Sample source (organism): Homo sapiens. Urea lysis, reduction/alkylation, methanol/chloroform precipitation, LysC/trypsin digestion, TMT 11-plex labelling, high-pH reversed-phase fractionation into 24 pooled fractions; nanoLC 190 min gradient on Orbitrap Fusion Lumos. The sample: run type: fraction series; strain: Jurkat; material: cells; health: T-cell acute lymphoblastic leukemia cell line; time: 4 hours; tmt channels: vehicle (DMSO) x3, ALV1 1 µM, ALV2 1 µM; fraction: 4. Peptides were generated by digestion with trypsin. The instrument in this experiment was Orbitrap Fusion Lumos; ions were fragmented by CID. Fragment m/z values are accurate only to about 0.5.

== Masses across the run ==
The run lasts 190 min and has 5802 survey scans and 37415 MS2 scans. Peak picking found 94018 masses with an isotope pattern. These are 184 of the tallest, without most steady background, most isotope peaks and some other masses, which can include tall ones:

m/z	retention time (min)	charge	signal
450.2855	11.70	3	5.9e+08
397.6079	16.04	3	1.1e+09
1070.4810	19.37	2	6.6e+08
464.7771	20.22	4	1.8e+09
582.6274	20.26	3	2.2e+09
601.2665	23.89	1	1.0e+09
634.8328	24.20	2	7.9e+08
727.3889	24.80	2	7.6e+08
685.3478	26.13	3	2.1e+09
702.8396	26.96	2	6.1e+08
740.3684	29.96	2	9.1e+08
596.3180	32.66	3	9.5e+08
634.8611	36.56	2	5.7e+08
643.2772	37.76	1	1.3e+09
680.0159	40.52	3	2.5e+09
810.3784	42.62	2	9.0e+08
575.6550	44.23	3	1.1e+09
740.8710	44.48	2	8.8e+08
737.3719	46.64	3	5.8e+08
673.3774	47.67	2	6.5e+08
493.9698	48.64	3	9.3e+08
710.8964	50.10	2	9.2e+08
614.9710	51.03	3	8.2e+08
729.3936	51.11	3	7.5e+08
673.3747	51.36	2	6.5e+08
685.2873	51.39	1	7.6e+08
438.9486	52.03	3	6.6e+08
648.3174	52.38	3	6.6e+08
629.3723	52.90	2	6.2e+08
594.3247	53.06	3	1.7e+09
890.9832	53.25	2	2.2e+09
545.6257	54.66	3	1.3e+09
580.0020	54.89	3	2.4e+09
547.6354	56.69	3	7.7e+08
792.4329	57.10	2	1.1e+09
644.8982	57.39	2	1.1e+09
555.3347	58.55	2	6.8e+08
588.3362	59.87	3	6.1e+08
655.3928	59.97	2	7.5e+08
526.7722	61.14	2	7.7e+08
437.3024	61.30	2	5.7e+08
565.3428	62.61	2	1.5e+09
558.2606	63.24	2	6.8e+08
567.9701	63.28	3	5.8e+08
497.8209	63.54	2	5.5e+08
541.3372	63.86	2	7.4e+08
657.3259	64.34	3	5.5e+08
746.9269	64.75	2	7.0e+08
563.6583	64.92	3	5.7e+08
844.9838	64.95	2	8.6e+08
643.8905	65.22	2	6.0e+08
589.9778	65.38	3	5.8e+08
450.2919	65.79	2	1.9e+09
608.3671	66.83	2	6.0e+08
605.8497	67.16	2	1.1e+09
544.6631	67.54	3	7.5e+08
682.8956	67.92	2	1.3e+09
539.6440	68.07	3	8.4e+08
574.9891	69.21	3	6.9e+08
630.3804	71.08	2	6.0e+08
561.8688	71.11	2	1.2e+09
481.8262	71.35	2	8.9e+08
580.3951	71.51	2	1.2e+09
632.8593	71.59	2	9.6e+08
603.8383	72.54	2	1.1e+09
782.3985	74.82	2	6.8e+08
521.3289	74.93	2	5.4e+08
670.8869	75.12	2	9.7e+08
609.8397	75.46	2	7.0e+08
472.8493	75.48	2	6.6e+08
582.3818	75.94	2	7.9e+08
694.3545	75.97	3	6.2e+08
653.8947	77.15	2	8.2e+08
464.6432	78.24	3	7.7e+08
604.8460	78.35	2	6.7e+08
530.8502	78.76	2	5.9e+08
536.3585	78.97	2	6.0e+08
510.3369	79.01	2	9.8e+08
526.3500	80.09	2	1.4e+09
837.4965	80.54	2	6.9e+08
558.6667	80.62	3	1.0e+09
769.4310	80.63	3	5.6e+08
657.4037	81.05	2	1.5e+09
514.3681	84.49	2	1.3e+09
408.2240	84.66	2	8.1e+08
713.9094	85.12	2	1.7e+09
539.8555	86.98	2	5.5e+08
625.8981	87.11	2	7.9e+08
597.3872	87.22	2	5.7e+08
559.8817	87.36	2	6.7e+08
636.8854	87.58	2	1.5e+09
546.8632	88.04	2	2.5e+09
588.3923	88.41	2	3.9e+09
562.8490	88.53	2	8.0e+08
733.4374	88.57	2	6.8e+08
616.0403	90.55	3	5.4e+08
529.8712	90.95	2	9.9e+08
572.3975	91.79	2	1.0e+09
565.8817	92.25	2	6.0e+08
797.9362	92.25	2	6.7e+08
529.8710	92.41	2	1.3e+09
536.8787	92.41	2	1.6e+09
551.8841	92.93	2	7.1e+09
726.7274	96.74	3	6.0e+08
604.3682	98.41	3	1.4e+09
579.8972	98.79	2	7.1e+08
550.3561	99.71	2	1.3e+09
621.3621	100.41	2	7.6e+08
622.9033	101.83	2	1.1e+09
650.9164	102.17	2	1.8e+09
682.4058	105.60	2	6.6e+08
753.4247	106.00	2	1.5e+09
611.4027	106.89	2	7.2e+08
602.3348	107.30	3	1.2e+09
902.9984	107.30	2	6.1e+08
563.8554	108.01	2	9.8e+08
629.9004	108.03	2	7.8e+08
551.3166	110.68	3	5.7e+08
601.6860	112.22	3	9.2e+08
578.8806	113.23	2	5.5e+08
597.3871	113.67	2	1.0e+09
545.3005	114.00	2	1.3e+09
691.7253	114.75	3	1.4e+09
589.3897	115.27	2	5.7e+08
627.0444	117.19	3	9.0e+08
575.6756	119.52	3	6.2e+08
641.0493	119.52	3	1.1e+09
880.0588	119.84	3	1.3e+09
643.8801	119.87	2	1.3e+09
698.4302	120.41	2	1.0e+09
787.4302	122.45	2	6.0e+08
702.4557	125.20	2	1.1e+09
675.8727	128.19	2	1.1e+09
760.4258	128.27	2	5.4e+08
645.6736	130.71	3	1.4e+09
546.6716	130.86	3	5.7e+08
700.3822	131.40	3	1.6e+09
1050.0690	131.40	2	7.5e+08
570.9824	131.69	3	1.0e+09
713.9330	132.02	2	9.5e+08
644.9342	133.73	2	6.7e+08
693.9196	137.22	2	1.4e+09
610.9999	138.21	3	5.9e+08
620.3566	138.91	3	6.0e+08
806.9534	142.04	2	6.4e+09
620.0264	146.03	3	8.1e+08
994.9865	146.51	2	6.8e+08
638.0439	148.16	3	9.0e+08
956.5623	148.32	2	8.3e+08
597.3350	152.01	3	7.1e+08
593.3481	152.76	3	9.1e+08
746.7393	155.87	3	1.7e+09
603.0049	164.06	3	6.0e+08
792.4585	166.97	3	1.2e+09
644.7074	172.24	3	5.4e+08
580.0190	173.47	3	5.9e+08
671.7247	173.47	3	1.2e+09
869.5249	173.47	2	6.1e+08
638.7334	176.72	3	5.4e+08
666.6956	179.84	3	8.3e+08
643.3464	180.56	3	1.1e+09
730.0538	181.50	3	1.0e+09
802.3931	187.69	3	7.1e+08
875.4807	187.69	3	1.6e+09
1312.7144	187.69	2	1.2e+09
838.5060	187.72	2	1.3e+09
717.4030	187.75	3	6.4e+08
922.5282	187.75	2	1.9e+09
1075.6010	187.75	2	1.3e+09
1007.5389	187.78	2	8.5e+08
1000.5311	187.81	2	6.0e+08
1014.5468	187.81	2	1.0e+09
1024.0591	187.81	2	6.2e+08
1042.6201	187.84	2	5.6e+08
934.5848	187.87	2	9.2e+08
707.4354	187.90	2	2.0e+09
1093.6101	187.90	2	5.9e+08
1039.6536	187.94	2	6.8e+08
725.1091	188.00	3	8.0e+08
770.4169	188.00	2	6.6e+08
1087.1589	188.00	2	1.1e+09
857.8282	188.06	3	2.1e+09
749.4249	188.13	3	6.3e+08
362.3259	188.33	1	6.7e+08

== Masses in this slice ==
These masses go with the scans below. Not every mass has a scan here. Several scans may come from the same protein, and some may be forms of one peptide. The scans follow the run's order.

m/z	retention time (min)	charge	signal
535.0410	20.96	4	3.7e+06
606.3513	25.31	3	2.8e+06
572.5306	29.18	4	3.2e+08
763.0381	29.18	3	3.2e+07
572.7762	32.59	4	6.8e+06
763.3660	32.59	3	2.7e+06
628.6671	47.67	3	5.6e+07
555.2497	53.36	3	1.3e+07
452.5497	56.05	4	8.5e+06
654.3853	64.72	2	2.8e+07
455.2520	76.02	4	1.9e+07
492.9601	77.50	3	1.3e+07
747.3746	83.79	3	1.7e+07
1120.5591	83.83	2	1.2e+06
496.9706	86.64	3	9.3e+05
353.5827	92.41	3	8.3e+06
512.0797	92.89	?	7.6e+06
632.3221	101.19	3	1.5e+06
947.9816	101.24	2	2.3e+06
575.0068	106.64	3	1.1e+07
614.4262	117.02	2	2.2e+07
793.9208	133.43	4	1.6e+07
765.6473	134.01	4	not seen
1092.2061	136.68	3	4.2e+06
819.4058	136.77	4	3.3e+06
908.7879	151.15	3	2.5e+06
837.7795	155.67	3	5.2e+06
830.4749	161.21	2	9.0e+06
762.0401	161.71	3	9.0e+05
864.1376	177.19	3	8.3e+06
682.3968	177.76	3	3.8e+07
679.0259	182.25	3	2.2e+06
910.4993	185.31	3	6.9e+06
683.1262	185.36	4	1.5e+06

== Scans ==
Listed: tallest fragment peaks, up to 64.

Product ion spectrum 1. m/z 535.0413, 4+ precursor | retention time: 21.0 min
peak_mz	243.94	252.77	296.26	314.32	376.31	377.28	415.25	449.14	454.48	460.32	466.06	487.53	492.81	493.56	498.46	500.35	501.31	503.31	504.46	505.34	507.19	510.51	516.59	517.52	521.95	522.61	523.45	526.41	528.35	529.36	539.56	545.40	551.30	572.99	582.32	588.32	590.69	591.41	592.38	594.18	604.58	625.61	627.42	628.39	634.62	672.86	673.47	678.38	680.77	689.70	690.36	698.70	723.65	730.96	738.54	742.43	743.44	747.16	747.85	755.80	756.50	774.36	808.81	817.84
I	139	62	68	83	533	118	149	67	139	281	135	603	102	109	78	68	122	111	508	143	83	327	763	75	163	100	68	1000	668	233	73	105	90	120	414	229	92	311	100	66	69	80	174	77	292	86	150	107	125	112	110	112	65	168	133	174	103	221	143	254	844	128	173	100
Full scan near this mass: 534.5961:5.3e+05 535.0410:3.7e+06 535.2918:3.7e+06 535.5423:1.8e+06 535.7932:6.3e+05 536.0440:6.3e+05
What it could be:
1) [TMT6plex]-ANIVDQSHLHDSSQK[TMT6plex] (secure)
Matched peaks:
252.77 y(2)++
296.26 y(3)++
376.31 y(1)
377.28 y(1) isotope
415.25 b(2)
487.53 b(11)+++
500.35 a(3)
504.46 y(2) or y(11)+++
516.59 b(12)+++
528.35 b(3)
529.36 b(3) isotope
591.41 y(3)
592.38 y(3) isotope
604.58 b(9)++
627.42 b(4)
628.39 b(4) isotope
634.62 y(9)++
672.86 b(10)++
678.38 y(4)
742.43 b(5)
743.44 b(5) isotope
755.80 y(11)++
774.36 b(12)++

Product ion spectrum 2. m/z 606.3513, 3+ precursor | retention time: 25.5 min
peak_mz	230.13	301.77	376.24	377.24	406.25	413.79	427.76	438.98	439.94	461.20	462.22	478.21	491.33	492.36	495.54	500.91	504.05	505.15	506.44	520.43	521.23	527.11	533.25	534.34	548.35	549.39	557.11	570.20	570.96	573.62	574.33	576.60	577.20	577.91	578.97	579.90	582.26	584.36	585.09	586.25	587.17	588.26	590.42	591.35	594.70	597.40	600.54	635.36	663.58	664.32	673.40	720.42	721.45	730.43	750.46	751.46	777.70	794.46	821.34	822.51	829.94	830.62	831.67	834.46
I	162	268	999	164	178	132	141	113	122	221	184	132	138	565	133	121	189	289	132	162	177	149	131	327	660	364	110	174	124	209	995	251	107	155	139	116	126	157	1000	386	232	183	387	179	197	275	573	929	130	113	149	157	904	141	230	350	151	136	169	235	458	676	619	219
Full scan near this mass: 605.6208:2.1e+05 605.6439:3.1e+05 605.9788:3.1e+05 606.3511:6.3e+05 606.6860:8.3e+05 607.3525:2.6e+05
What it could be:
1) [TMT6plex]-K[TMT6plex]GPLENGDGDK[TMT6plex] (secure)
Matched peaks:
376.24 y(1)
377.24 y(1) isotope
427.76 b(4)++
491.33 y(2)
492.36 b(5)++
548.35 y(3)
577.91 b(7)++
600.54 precursor-H2O+++
635.36 b(8)++
720.42 y(5)
721.45 b(10)++
834.46 y(6)

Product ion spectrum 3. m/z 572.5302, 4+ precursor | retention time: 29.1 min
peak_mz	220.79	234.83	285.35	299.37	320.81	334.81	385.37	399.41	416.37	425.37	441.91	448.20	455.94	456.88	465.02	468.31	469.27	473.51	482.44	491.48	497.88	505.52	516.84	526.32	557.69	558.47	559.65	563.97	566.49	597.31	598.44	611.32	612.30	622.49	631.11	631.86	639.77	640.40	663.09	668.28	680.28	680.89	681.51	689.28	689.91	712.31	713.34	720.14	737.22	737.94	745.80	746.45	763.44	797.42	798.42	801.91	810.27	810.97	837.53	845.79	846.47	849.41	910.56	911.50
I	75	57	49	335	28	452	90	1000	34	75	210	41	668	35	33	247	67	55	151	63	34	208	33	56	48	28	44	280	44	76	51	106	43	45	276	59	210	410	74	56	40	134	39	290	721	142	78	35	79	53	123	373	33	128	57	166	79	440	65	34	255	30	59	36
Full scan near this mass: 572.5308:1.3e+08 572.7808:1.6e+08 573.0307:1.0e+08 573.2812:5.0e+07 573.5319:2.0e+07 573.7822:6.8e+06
What it could be:
1) [TMT6plex]-THEAEIVEGENHTYC[Carbamidomethyl]IR (secure)
Matched peaks:
299.37 b(3)++
334.81 b(4)++
399.41 b(5)++
448.20 y(3)
455.94 b(6)++
468.31 b(2)
469.27 b(2) isotope
482.44 y(7)++
505.52 b(7)++
597.31 b(3)
611.32 y(4)
612.30 y(4) isotope
639.77 y(10)++
668.28 b(4)
689.28 y(11)++
712.31 y(5)
713.34 y(5) isotope
745.80 y(12)++
797.42 b(5)
798.42 b(5) isotope
849.41 y(6)

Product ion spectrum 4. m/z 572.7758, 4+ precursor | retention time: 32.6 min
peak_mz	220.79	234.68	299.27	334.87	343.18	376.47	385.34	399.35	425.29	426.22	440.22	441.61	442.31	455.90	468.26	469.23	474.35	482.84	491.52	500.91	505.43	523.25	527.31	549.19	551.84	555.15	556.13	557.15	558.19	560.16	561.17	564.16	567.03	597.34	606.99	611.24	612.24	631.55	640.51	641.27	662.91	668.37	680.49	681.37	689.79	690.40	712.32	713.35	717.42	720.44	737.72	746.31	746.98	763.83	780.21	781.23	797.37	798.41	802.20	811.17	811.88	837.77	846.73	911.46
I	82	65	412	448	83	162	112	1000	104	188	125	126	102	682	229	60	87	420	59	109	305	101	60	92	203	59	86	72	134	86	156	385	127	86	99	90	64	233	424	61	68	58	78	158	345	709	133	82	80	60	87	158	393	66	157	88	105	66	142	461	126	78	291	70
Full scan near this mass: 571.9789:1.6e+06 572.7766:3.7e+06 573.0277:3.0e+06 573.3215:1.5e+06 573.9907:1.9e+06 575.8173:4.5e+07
Compared with scan 3, the neutral mass is about 0.98 Da heavier. Recurring here: that scan's b(4)++, b(5), b(5)++, b(6)++, b(7)++, y(4), y(5) and y(7)++.
What it could be:
1) [TMT6plex]-THEAEIVEGEN[Deamidated]HTYC[Carbamidomethyl]IR (probable)
Matched peaks:
234.68 b(2)++
299.27 b(3)++
334.87 b(4)++
399.35 b(5)++
425.29 y(6)++
440.22 a(2)
455.90 b(6)++
468.26 b(2)
469.23 b(2) isotope
482.84 y(7)++
505.43 b(7)++
560.16 b(13)+++
597.34 b(3)
611.24 y(4)
640.51 y(10)++
662.91 b(10)++
668.37 b(4)
689.79 y(11)++
712.32 y(5)
720.44 b(11)++
746.31 y(12)++
797.37 b(5)
798.41 b(5) isotope
811.17 y(13)++
846.73 y(14)++

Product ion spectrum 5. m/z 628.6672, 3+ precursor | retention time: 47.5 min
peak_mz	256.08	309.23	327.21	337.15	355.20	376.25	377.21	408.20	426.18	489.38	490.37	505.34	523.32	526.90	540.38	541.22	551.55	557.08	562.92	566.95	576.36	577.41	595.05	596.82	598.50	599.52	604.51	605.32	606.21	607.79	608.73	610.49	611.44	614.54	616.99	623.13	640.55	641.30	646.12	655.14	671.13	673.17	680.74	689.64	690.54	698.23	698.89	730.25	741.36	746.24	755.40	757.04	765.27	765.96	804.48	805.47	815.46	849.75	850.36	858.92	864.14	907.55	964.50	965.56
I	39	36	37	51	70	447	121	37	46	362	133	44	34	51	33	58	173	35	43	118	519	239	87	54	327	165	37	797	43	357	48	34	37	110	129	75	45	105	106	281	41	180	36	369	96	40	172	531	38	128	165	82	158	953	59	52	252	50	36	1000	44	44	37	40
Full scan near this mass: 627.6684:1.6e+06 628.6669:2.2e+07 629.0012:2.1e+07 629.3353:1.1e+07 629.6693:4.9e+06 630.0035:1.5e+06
What it could be:
1) APSVANVGSHC[Carbamidomethyl]DLSLK[TMT6plex] (secure)
Matched peaks:
256.08 b(3)
337.15 b(4)-H2O
355.20 b(4)
376.25 y(1)
377.21 y(1) isotope
408.20 b(5)-H2O
426.18 b(5)
489.38 y(2)
490.37 y(2) isotope
523.32 b(6)-NH3
540.38 b(6)
551.55 y(7)++
576.36 y(3)
577.41 y(3) isotope
595.05 y(8)++
598.50 b(12)++
605.32 y(15)+++
614.54 y(9)-H2O++
655.14 b(13)++
673.17 y(10)++
689.64 y(4)
690.54 y(4) isotope
730.25 y(11)++
765.27 y(12)++ or b(9)-H2O
804.48 y(5)
858.92 y(14)++
964.50 y(6)

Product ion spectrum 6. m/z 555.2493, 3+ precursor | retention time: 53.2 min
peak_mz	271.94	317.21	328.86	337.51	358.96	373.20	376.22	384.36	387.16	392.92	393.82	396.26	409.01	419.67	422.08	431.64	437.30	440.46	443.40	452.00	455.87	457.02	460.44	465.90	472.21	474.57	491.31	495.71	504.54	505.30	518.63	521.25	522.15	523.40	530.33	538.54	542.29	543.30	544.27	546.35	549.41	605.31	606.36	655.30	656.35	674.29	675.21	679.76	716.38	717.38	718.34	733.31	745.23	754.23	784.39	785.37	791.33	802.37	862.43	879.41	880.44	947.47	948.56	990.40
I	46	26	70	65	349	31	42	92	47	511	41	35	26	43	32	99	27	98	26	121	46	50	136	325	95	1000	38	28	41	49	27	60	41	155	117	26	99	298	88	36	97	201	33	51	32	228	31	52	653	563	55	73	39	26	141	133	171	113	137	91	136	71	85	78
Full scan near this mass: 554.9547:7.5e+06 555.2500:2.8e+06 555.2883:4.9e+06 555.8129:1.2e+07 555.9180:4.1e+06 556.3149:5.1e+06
What it could be:
1) [TMT6plex]-EMDWAQMAC[Carbamidomethyl]HR (secure)
Matched peaks:
431.64 b(5)++
437.30 y(7)++
472.21 y(3)
495.71 b(6)++
530.33 y(8)++
543.30 y(4)
544.27 y(4) isotope
549.41 precursor-H2O+++
605.31 b(3)
606.36 b(3) isotope
674.29 y(5)
675.21 y(5) isotope
791.33 b(4)
802.37 y(6)
862.43 b(5)
990.40 b(6)

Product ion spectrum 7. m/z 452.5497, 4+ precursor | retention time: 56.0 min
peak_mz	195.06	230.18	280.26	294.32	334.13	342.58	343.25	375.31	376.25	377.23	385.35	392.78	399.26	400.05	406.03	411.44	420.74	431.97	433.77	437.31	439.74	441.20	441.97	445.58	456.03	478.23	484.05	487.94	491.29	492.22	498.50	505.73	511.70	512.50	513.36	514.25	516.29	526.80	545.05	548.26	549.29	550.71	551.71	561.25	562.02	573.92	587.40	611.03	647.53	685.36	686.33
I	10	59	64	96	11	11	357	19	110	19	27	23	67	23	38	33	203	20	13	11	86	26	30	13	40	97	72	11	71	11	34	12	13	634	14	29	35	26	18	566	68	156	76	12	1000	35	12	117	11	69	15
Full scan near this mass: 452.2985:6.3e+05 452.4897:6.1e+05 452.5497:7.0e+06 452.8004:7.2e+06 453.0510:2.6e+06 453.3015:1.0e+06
What it could be:
1) [TMT6plex]-K[TMT6plex]PILLVHGDK[TMT6plex] (secure)
Matched peaks:
294.32 b(1)++
376.25 y(1)
377.23 y(1) isotope
392.78 y(5)++
420.74 b(7)+++
439.74 b(8)+++
478.23 b(9)+++
491.29 y(2)
492.22 y(2) isotope
512.50 b(5)++
548.26 y(3)
549.29 y(3) isotope
562.02 b(6)++
611.03 y(9)++
685.36 y(4)
686.33 y(4) isotope

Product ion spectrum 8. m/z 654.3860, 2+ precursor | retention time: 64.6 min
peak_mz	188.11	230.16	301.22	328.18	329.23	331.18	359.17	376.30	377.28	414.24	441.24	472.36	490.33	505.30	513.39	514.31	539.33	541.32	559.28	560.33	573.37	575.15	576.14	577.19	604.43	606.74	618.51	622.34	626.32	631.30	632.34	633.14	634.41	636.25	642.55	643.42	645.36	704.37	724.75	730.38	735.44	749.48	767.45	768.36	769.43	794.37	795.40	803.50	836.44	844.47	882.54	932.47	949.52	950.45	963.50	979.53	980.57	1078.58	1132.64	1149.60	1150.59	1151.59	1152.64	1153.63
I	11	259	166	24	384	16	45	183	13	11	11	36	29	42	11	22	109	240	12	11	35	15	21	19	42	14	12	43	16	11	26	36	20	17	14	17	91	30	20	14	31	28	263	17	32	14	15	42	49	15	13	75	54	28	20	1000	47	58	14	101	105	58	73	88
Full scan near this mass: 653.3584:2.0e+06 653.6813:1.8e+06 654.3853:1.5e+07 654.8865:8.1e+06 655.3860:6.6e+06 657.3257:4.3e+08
What it could be:
1) [TMT6plex]-ELTMVEK[TMT6plex] (probable)
Matched peaks:
376.30 y(1)
377.28 y(1) isotope
472.36 b(2)
505.30 y(2)
573.37 b(3)
604.43 y(3)
645.36 precursor-H2O++
704.37 b(4)
735.44 y(4)
803.50 b(5)
836.44 y(5)
949.52 y(6)
950.45 y(6) isotope

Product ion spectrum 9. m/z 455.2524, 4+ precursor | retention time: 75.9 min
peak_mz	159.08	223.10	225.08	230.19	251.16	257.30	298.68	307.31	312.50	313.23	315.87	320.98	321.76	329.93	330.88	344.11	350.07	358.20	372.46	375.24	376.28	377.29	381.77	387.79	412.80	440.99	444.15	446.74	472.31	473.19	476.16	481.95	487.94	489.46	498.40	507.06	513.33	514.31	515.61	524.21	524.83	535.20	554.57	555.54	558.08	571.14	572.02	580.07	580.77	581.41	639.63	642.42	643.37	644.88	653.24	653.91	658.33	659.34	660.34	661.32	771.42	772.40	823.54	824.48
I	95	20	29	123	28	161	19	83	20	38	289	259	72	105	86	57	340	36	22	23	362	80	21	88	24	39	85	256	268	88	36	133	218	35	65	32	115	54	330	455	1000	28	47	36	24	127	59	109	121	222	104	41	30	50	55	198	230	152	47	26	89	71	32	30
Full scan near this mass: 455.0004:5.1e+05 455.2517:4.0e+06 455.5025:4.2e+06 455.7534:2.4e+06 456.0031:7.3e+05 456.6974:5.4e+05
What it could be:
1) [TMT6plex]-QNWLHSYFHK[TMT6plex] (secure)
Matched peaks:
159.08 immonium W
257.30 y(2)++
350.07 y(6)+++
358.20 b(1)
376.28 y(1)
377.29 y(1) isotope
387.79 y(7)+++
472.31 b(2)
473.19 b(2) isotope
487.94 y(9)+++
498.40 b(6)++
513.33 y(2)
524.21 y(6)++
580.07 b(7)++
580.77 y(7)++
642.42 y(3)-H2O
653.24 b(8)++
658.33 b(3)
771.42 b(4)
823.54 y(4)

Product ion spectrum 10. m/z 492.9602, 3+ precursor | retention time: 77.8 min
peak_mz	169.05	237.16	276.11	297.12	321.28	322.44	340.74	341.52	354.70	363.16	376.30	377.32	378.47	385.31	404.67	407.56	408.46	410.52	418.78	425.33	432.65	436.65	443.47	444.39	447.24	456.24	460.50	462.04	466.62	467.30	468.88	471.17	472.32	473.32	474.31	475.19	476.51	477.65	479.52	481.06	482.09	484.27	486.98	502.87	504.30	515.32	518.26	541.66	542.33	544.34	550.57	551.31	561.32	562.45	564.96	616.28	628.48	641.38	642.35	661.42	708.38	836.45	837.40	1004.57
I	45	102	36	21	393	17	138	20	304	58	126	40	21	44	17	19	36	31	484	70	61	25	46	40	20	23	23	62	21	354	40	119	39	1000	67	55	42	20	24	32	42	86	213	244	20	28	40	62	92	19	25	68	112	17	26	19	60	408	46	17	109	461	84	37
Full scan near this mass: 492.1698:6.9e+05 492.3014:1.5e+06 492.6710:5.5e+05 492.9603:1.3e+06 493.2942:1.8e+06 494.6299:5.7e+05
What it could be:
1) [TMT6plex]-LM[Oxidation]AFQPAPK[TMT6plex] (secure)
Matched peaks:
237.16 y(2)++
321.28 y(4)++
354.70 b(4)++
376.30 y(1)
377.32 y(1) isotope
385.31 y(5)++
418.78 b(5)++
467.30 b(6)++
473.32 y(2)
474.31 y(2) isotope
486.98 precursor-H2O+++
502.87 b(7)++
542.33 b(8)-H2O++
544.34 y(3)
551.31 b(8)++
561.32 b(3)
562.45 b(3) isotope
641.38 y(4)
642.35 y(4) isotope
708.38 b(4)
836.45 b(5)
837.40 b(5) isotope
1004.57 b(7)

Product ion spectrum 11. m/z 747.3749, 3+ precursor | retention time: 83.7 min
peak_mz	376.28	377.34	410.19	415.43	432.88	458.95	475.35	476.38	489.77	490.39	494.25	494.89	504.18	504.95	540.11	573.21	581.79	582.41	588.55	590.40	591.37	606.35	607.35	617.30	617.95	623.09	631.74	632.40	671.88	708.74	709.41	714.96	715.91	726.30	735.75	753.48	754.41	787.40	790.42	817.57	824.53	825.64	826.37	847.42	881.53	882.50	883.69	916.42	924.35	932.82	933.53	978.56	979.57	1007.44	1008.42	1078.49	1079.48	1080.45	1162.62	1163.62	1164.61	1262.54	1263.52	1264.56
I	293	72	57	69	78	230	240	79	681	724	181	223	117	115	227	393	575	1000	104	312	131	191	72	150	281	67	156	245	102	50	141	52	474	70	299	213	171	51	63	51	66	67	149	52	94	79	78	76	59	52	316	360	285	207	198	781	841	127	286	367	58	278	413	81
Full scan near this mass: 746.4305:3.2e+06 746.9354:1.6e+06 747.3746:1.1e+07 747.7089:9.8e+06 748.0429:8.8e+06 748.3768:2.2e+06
What it could be:
1) [TMT6plex]-FNDPSGC[Carbamidomethyl]APSPGAYDVK[TMT6plex] (secure)
Matched peaks:
376.28 y(1)
475.35 y(2)
476.38 y(2) isotope
489.77 y(7)++
540.11 b(8)++
581.79 y(9)++
588.55 b(9)++
590.40 y(3)
591.37 y(3) isotope
606.35 b(3)
607.35 b(3) isotope
617.30 y(10)++
631.74 b(10)++
708.74 b(12)++
753.48 y(4)
790.42 b(5)
824.53 y(5)
826.37 b(14)++
847.42 b(6)
881.53 y(6)
978.56 y(7)
979.57 y(7) isotope
1007.44 b(7)
1078.49 b(8)
1162.62 y(9)
1262.54 b(10)

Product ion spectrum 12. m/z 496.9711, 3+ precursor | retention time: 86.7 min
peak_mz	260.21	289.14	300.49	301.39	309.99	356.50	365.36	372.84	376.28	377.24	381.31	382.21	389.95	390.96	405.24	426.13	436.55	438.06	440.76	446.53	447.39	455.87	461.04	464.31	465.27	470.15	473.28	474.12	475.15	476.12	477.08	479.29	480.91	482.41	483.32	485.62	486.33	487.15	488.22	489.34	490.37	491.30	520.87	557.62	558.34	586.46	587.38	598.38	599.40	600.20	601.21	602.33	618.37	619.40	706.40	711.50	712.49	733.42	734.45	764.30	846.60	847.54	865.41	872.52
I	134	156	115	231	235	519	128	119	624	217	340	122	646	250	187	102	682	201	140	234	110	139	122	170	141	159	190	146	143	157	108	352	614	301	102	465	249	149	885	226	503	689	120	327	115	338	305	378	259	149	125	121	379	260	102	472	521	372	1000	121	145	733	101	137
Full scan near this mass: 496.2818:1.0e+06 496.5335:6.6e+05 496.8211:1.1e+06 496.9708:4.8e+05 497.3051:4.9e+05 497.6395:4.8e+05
What it could be:
1) [TMT6plex]-AALLLC[Carbamidomethyl]QNK[TMT6plex] (secure)
Matched peaks:
356.50 b(5)++
376.28 y(1)
377.24 y(1) isotope
389.95 y(4)++
436.55 b(6)++
446.53 y(5)++
473.28 y(2)-NH3
490.37 y(2)
557.62 b(8)++
598.38 b(4)
618.37 y(3)
711.50 b(5)

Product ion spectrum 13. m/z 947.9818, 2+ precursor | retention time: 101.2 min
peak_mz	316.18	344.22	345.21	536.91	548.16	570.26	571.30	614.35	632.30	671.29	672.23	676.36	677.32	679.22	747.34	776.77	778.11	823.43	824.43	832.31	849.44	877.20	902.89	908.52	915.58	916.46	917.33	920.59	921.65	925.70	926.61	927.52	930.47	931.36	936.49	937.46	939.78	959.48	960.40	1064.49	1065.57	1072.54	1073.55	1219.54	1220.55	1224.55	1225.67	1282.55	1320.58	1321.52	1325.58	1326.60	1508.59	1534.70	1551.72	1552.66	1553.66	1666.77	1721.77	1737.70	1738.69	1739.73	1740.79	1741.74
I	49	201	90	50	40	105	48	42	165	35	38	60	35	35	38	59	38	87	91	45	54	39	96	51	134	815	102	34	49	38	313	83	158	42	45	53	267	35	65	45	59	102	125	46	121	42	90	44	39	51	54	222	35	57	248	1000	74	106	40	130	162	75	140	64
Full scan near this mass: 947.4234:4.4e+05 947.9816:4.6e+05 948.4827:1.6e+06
What it could be:
1) [TMT6plex]-NPETC[Carbamidomethyl]QLFTTELGR (secure)
Matched peaks:
316.18 a(1)
344.22 b(1)
345.21 y(3)
570.26 b(3)
571.30 b(3) isotope
671.29 b(4)
676.36 y(6)
677.32 y(6) isotope
823.43 y(7)
936.49 y(8)
939.78 precursor-NH3++
959.48 b(6)
1064.49 y(9)
1072.54 b(7)
1219.54 b(8)
1224.55 y(10)
1320.58 b(9)
1325.58 y(11)
1534.70 y(13)-NH3
1551.72 y(13)

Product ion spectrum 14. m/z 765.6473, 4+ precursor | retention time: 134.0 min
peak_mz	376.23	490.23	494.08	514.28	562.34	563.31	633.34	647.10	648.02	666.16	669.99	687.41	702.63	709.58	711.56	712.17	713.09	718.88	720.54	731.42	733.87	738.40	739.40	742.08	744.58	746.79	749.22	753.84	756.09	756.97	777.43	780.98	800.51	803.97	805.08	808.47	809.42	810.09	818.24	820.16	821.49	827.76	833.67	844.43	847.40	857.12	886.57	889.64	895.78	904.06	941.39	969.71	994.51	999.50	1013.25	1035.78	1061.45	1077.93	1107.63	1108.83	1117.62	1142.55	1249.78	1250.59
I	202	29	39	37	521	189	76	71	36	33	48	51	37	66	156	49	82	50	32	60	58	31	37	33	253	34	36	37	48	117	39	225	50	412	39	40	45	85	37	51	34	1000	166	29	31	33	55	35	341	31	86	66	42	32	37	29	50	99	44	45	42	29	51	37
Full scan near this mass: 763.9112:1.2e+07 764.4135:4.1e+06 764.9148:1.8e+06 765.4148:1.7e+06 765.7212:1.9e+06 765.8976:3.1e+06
What it could be:
1) [TMT6plex]-NDIEWGVLHQPPPPAGSEEGSAWK[TMT6plex] (secure)
Matched peaks:
376.23 y(1)
562.34 y(2)
563.31 y(2) isotope
633.34 y(3)
711.56 b(10)++
720.54 y(4)
777.43 y(5)
808.47 b(12)++
857.12 b(13)++
941.39 b(15)++
969.71 b(16)++
1077.93 b(18)++ or y(19)-H2O++
1249.78 b(22)++

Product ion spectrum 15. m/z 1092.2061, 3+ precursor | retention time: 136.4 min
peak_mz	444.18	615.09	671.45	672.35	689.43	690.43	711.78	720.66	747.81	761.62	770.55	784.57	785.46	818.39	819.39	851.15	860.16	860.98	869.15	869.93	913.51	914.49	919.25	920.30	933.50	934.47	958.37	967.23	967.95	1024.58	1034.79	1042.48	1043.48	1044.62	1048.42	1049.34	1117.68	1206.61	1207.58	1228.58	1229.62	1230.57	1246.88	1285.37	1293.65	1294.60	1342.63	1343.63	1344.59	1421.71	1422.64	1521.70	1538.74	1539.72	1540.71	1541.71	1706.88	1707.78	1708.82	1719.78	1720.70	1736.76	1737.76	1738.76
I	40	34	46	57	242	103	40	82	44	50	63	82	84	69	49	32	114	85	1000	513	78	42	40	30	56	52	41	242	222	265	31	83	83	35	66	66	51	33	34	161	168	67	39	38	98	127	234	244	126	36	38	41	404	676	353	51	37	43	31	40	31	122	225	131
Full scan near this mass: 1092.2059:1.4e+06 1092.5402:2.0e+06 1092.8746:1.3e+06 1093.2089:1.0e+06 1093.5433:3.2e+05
What it could be:
1) [TMT6plex]-LQAELEEGENPVPAFQSDGTDEPESK[TMT6plex] (secure)
Matched peaks:
672.35 y(4)-NH3
689.43 y(4)
690.43 y(4) isotope
784.57 b(5)
869.15 y(14)++
913.51 b(6)
914.49 b(6) isotope
933.50 y(6)
967.23 y(16)++
1042.48 b(7)
1206.61 y(9)
1228.58 b(9)
1293.65 y(10) or b(22)++
1342.63 b(10)
1343.63 b(10) isotope
1422.64 b(11)-NH3
1521.70 b(12)-NH3
1538.74 b(12)
1706.88 b(14)
1707.78 b(14) isotope
1719.78 y(14)-NH3
1720.70 y(14)-NH3 isotope
1736.76 y(14)

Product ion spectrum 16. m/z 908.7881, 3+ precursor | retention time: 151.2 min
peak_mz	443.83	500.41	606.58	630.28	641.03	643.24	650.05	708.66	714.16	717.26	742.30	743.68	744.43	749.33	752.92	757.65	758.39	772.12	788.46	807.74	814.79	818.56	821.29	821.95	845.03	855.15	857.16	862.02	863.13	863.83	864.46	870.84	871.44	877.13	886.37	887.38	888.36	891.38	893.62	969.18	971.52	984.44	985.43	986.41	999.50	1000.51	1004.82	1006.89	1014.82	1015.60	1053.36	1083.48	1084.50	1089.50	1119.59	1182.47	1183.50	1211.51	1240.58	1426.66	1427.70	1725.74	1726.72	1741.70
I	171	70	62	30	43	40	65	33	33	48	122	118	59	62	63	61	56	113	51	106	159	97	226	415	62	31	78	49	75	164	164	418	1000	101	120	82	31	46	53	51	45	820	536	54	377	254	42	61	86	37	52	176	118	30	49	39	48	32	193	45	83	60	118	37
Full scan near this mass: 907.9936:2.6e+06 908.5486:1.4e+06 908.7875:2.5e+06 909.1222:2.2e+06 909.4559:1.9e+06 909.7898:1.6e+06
What it could be:
1) [TMT6plex]-FNEEHIPDSPFVVPVASPS[Formyl]GDAR (favoured)
2) [TMT6plex]-FNEEHIPDSPFVVPVAS[Formyl]PSGDAR (outside chance)
The doubt is over which residue is modified.
Matched peaks, taking the likeliest candidate:
443.83 b(5)++
500.41 b(6)++
630.28 y(6)
650.05 b(9)++
714.16 y(14)++
717.26 y(7)
749.33 b(4)
757.65 y(15)++
772.12 b(11)++
788.46 y(8)
814.79 y(16)++
821.29 b(12)++
862.02 b(13)-H2O++
863.83 y(17)++
870.84 b(13)++
886.37 b(5)
969.18 b(15)++
971.52 a(6)
984.44 y(10)
985.43 y(10) isotope
999.50 b(6)
1000.51 b(6) isotope
1004.82 b(16)++
1083.48 y(11)
1084.50 y(11) isotope
1211.51 b(8)
1240.58 b(21)++
1426.66 y(14)
1725.74 y(17)

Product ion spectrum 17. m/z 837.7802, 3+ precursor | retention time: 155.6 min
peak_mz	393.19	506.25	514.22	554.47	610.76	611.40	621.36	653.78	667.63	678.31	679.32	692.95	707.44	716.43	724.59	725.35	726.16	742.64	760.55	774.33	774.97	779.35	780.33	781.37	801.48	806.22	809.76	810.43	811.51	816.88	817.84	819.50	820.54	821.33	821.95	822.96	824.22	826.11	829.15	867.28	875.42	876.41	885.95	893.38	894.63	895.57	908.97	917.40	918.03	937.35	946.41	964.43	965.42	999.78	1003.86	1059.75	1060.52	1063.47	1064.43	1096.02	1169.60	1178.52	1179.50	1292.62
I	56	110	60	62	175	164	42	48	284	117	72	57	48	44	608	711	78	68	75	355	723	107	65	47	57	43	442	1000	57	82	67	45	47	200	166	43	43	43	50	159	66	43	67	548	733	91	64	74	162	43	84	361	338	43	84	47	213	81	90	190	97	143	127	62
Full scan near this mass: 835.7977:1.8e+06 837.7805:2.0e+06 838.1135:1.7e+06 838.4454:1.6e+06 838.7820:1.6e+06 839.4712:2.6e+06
What it could be:
1) [TMT6plex]-M[Oxidation]HPLPGTQLLDVAGGTGDIAFR (secure)
Matched peaks:
393.19 y(3)
506.25 y(4)
514.22 b(2)
610.76 b(9)++
621.36 y(5)
667.63 b(10)++
678.31 y(6)
725.35 b(11)++
774.33 b(12)++
779.35 y(7)
780.33 y(7) isotope
810.43 b(13)++
821.33 b(5)
867.28 b(15)++
875.42 y(9)-H2O
893.38 y(9)
894.63 y(18)++
917.40 b(16)++
946.41 y(10)-H2O or b(17)++
964.43 y(10)
1003.86 b(18)++
1060.52 b(19)++
1063.47 y(11)
1096.02 b(20)++
1169.60 b(21)++
1178.52 y(12)
1179.50 y(12) isotope

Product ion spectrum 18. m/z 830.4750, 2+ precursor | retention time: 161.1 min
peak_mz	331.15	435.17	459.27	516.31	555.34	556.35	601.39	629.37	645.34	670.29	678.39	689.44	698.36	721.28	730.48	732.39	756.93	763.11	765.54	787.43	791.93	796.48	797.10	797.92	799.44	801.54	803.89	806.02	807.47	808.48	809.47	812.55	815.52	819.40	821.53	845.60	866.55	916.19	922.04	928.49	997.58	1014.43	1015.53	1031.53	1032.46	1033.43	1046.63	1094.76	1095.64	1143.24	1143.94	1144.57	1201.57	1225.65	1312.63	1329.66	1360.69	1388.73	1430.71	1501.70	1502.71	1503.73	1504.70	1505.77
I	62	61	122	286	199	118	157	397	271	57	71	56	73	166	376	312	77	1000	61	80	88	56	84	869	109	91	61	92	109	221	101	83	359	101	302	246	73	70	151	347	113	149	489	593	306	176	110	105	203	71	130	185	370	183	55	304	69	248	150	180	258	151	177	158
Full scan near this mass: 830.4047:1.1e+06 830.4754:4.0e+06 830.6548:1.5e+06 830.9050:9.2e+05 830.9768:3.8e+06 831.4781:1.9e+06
What it could be:
1) [TMT6plex]-TQGIWLSPLYPR (secure)
Matched peaks:
331.15 b(1)
435.17 y(3)
459.27 b(2)
516.31 b(3)
601.39 a(4) or y(10)++
629.37 b(4)
645.34 y(5)
732.39 y(6)
787.43 a(5)
815.52 b(5)
821.53 precursor-H2O++
845.60 y(7)
928.49 b(6)
997.58 b(7)-H2O
1014.43 y(8)-NH3
1015.53 b(7)
1031.53 y(8)
1032.46 y(8) isotope
1095.64 b(8)-NH3
1144.57 y(9)
1201.57 y(10)
1225.65 b(9)
1312.63 y(11)-NH3
1329.66 y(11)
1360.69 a(10)
1388.73 b(10)

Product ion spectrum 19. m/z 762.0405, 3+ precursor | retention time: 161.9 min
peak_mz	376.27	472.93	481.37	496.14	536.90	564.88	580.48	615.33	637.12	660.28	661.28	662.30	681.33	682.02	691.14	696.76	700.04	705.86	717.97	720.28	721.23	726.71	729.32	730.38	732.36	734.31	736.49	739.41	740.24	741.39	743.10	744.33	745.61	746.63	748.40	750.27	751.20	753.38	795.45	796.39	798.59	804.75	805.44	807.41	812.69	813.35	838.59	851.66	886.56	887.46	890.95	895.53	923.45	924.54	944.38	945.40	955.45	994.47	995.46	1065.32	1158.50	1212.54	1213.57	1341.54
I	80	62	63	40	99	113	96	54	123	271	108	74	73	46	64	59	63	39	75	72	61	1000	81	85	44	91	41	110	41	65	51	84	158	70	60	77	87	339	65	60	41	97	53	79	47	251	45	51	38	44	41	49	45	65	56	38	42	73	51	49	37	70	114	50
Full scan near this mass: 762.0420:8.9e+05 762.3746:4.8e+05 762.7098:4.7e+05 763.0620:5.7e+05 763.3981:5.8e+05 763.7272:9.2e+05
What it could be:
1) [TMT6plex]-DLSDFHQSMAQWLAYSR (secure)
Matched peaks:
496.14 y(4)
536.90 b(7)++
580.48 b(8)++
637.12 b(9)-H2O++ or b(9)-NH3++
660.28 b(4)
661.28 b(4) isotope
681.33 b(10)++
730.38 y(12)-H2O++
739.41 y(12)++
745.61 b(11)++
795.45 y(6)
807.41 b(5)
813.35 y(13)++
838.59 b(12)++
923.45 y(7)
944.38 b(6)
945.40 b(6) isotope
994.47 y(8)
995.46 y(8) isotope
1212.54 y(10)

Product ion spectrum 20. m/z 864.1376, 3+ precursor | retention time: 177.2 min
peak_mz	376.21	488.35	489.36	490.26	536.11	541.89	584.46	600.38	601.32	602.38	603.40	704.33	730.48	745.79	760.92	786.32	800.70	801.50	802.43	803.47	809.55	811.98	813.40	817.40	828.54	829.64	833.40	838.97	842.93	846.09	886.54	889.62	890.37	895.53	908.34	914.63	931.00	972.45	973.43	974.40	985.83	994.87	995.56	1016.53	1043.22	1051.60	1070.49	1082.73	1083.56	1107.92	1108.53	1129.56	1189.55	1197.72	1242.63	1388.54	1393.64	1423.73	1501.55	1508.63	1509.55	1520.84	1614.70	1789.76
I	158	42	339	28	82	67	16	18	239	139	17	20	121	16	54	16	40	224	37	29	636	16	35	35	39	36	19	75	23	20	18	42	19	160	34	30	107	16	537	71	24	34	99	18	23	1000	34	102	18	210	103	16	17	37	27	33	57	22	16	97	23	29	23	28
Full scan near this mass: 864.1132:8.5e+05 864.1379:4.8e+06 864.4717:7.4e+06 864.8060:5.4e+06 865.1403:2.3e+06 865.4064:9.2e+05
What it could be:
1) [TMT6plex]-NGSLPDC[Carbamidomethyl]PPPEDPAIAQLLK[TMT6plex] (secure)
Matched peaks:
376.21 y(1)
488.35 b(3)
489.36 y(2)
490.26 y(2) isotope
541.89 y(8)++
601.32 b(4)
602.38 y(3)
603.40 y(3) isotope
730.48 y(4)
760.92 y(12)++
801.50 y(5)
802.43 y(5) isotope
809.55 y(13)++
813.40 b(6)
838.97 b(14)++
889.62 y(14)++
895.53 b(15)++
914.63 y(6)
931.00 b(16)++
973.43 b(7)
974.40 b(7) isotope
994.87 b(17)++
995.56 y(16)++
1051.60 b(18)++
1070.49 b(8)
1082.73 y(8)
1083.56 y(8) isotope
1107.92 b(19)++
1197.72 y(9)
1393.64 b(11)
1423.73 y(11)
1508.63 b(12)
1509.55 b(12) isotope
1520.84 y(12)
1789.76 b(15)

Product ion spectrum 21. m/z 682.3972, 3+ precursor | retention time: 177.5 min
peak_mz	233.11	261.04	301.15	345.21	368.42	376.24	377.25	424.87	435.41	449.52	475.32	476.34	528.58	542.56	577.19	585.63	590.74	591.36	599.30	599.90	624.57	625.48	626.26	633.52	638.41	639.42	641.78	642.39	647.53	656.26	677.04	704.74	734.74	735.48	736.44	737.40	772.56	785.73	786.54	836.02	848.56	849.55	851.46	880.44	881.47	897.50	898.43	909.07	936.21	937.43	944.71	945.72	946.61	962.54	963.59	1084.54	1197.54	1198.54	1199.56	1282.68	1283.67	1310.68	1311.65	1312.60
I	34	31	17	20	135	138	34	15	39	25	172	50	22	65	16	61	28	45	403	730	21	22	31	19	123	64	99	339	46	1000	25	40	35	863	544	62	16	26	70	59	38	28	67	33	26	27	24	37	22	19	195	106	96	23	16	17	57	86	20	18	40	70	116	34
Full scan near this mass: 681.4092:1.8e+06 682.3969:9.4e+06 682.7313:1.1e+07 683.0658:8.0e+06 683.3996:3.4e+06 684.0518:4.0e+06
What it could be:
1) [TMT6plex]-DRPWIWNIPYVK[TMT6plex] (secure)
Matched peaks:
345.21 b(1)
368.42 y(4)++
376.24 y(1)
377.25 y(1) isotope
475.32 y(2)
476.34 y(2) isotope
599.30 b(7)++
638.41 y(3)
639.42 y(3) isotope
656.26 b(8)++
735.48 y(4)
848.56 y(5)
880.44 b(5)-NH3
897.50 b(5)
962.54 y(6)
963.59 y(6) isotope
1197.54 b(7)
1310.68 b(8)

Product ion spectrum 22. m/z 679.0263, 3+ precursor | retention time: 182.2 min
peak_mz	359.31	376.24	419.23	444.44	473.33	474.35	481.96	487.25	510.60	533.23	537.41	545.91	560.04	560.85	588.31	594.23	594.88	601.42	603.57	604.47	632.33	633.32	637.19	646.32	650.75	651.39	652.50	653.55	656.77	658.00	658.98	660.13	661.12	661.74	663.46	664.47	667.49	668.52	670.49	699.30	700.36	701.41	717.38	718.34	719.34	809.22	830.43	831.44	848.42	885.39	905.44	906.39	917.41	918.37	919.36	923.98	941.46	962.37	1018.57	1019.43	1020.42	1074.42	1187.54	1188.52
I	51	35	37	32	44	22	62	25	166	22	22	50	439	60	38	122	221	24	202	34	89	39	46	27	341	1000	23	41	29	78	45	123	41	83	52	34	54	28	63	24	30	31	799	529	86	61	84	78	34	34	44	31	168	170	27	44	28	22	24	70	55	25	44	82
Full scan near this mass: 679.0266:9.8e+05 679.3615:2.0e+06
What it could be:
1) [TMT6plex]-TAMVSWGGVSIPNSPFR (secure)
Matched peaks:
419.23 y(3)
510.60 b(8)++
533.23 b(3)
537.41 y(10)++
560.04 b(9)++
594.23 b(10)-H2O++
603.57 b(10)++
632.33 b(4)
633.32 b(4) isotope
650.75 b(11)-H2O++
660.13 b(11)++
717.38 y(6)
830.43 y(7)
905.44 b(6)
906.39 b(6) isotope
917.41 y(8)
962.37 b(7)
1019.43 b(8)
1020.42 b(8) isotope
1187.54 b(10)-H2O

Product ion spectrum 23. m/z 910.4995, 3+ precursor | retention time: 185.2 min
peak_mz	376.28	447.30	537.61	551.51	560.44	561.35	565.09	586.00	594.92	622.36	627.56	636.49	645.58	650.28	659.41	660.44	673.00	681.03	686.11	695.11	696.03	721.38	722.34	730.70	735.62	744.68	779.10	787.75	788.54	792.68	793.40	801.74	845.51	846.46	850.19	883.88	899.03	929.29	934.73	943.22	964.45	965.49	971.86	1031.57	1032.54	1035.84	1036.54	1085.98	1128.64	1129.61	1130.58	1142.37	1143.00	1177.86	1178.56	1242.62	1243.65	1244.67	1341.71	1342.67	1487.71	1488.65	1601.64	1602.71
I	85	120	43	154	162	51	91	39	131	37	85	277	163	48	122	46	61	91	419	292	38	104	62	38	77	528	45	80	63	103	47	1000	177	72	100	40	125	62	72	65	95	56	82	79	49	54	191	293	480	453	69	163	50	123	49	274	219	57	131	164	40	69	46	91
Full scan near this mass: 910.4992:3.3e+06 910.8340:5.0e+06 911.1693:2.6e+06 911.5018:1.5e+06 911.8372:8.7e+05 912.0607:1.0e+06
What it could be:
1) [TMT6plex]-ASYVAWGHSTVVNPWGEVLAK[TMT6plex] (secure)
Matched peaks:
376.28 y(1)
447.30 y(2)
551.51 b(8)++
560.44 y(3)
561.35 y(3) isotope
565.09 y(8)++
594.92 b(9)++
636.49 b(10)-H2O++
645.58 b(10)++
650.28 b(4)
659.41 y(4)
660.44 y(4) isotope
686.11 b(11)-H2O++
695.11 b(11)++
721.38 b(5)
722.34 b(5) isotope
744.68 b(12)++
801.74 b(13)++
845.51 y(6)
846.46 y(6) isotope
850.19 b(14)++
943.22 b(15)++
964.45 b(7)
965.49 b(7) isotope
971.86 b(16)++
1031.57 y(7)
1032.54 y(7) isotope
1085.98 b(18)++
1128.64 y(8)
1142.37 b(19)++
1177.86 b(20)++
1242.62 y(9)
1243.65 y(9) isotope
1341.71 y(10)
1487.71 b(12)

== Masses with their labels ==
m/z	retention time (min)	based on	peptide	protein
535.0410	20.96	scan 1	[TMT6plex]-ANIVDQSHLHDSSQK[TMT6plex]	PIK3R4
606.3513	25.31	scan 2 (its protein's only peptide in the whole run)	[TMT6plex]-K[TMT6plex]GPLENGDGDK[TMT6plex]	PCGF2 (rests on one peptide)
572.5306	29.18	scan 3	[TMT6plex]-THEAEIVEGENHTYC[Carbamidomethyl]IR	FLNA
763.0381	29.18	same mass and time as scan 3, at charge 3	[TMT6plex]-THEAEIVEGENHTYC[Carbamidomethyl]IR	FLNA
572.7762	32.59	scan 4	[TMT6plex]-THEAEIVEGEN[Deamidated]HTYC[Carbamidomethyl]IR	FLNA
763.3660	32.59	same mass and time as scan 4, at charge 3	[TMT6plex]-THEAEIVEGEN[Deamidated]HTYC[Carbamidomethyl]IR	FLNA
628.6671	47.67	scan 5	APSVANVGSHC[Carbamidomethyl]DLSLK[TMT6plex]	FLNA
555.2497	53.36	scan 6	[TMT6plex]-EMDWAQMAC[Carbamidomethyl]HR	SMG5
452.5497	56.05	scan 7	[TMT6plex]-K[TMT6plex]PILLVHGDK[TMT6plex]	TDP1
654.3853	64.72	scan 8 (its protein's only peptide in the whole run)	[TMT6plex]-ELTMVEK[TMT6plex]	CHML (rests on one peptide)
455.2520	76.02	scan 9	[TMT6plex]-QNWLHSYFHK[TMT6plex]	TDP1
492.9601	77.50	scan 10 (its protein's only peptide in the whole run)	[TMT6plex]-LM[Oxidation]AFQPAPK[TMT6plex]	PYCR2 (rests on one peptide)
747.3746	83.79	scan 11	[TMT6plex]-FNDPSGC[Carbamidomethyl]APSPGAYDVK[TMT6plex]	HMMR
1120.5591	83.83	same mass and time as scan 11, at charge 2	[TMT6plex]-FNDPSGC[Carbamidomethyl]APSPGAYDVK[TMT6plex]	HMMR
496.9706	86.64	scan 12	[TMT6plex]-AALLLC[Carbamidomethyl]QNK[TMT6plex]	SART1
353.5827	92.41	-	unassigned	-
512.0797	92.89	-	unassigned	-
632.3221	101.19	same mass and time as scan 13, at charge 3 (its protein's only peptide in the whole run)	[TMT6plex]-NPETC[Carbamidomethyl]QLFTTELGR	FAM86B1 (or a close relative) (rests on one peptide)
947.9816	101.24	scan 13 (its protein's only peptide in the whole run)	[TMT6plex]-NPETC[Carbamidomethyl]QLFTTELGR	FAM86B1 (or a close relative) (rests on one peptide)
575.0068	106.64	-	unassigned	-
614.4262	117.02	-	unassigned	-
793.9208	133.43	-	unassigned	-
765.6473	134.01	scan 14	[TMT6plex]-NDIEWGVLHQPPPPAGSEEGSAWK[TMT6plex]	MID1IP1
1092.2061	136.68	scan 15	[TMT6plex]-LQAELEEGENPVPAFQSDGTDEPESK[TMT6plex]	SMG5
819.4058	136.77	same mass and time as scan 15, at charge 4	[TMT6plex]-LQAELEEGENPVPAFQSDGTDEPESK[TMT6plex]	SMG5
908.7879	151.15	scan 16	[TMT6plex]-FNEEHIPDSPFVVPVASPS[Formyl]GDAR (site uncertain)	FLNA
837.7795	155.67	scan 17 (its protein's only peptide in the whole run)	[TMT6plex]-M[Oxidation]HPLPGTQLLDVAGGTGDIAFR	COQ5 (rests on one peptide)
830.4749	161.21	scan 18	[TMT6plex]-TQGIWLSPLYPR	TDP1
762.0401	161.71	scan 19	[TMT6plex]-DLSDFHQSMAQWLAYSR	UNC13D
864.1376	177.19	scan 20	[TMT6plex]-NGSLPDC[Carbamidomethyl]PPPEDPAIAQLLK[TMT6plex]	PIK3R4
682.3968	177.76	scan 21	[TMT6plex]-DRPWIWNIPYVK[TMT6plex]	TDP1
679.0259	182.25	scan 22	[TMT6plex]-TAMVSWGGVSIPNSPFR	FLNA
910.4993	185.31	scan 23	[TMT6plex]-ASYVAWGHSTVVNPWGEVLAK[TMT6plex]	NIT2
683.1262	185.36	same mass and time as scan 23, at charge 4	[TMT6plex]-ASYVAWGHSTVVNPWGEVLAK[TMT6plex]	NIT2

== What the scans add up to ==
- Scans 1 and 20: 2 peptides of Phosphoinositide 3-kinase regulatory subunit 4 (PIK3R4, Q99570). These scans cover residues 753-772 and 802-816 of its 1358 residues.
- Scans 3, 4, 5, 16 and 22: 4 peptides of Filamin-A (FLNA, P21333). These scans cover residues 744-760, 2150-2165, 2185-2201 and 2311-2333 of its 2647 residues.
- Scans 6 and 15: 2 peptides of Nonsense-mediated mRNA decay factor SMG5 (SMG5, Q9UPR3). These scans cover residues 163-173 and 399-424 of its 1016 residues.
- Scans 7, 9, 18 and 21: 4 peptides of Tyrosyl-DNA phosphodiesterase 1 (TDP1, Q9NUW8). These scans cover residues 222-231, 293-304, 470-479 and 585-596 of its 608 residues.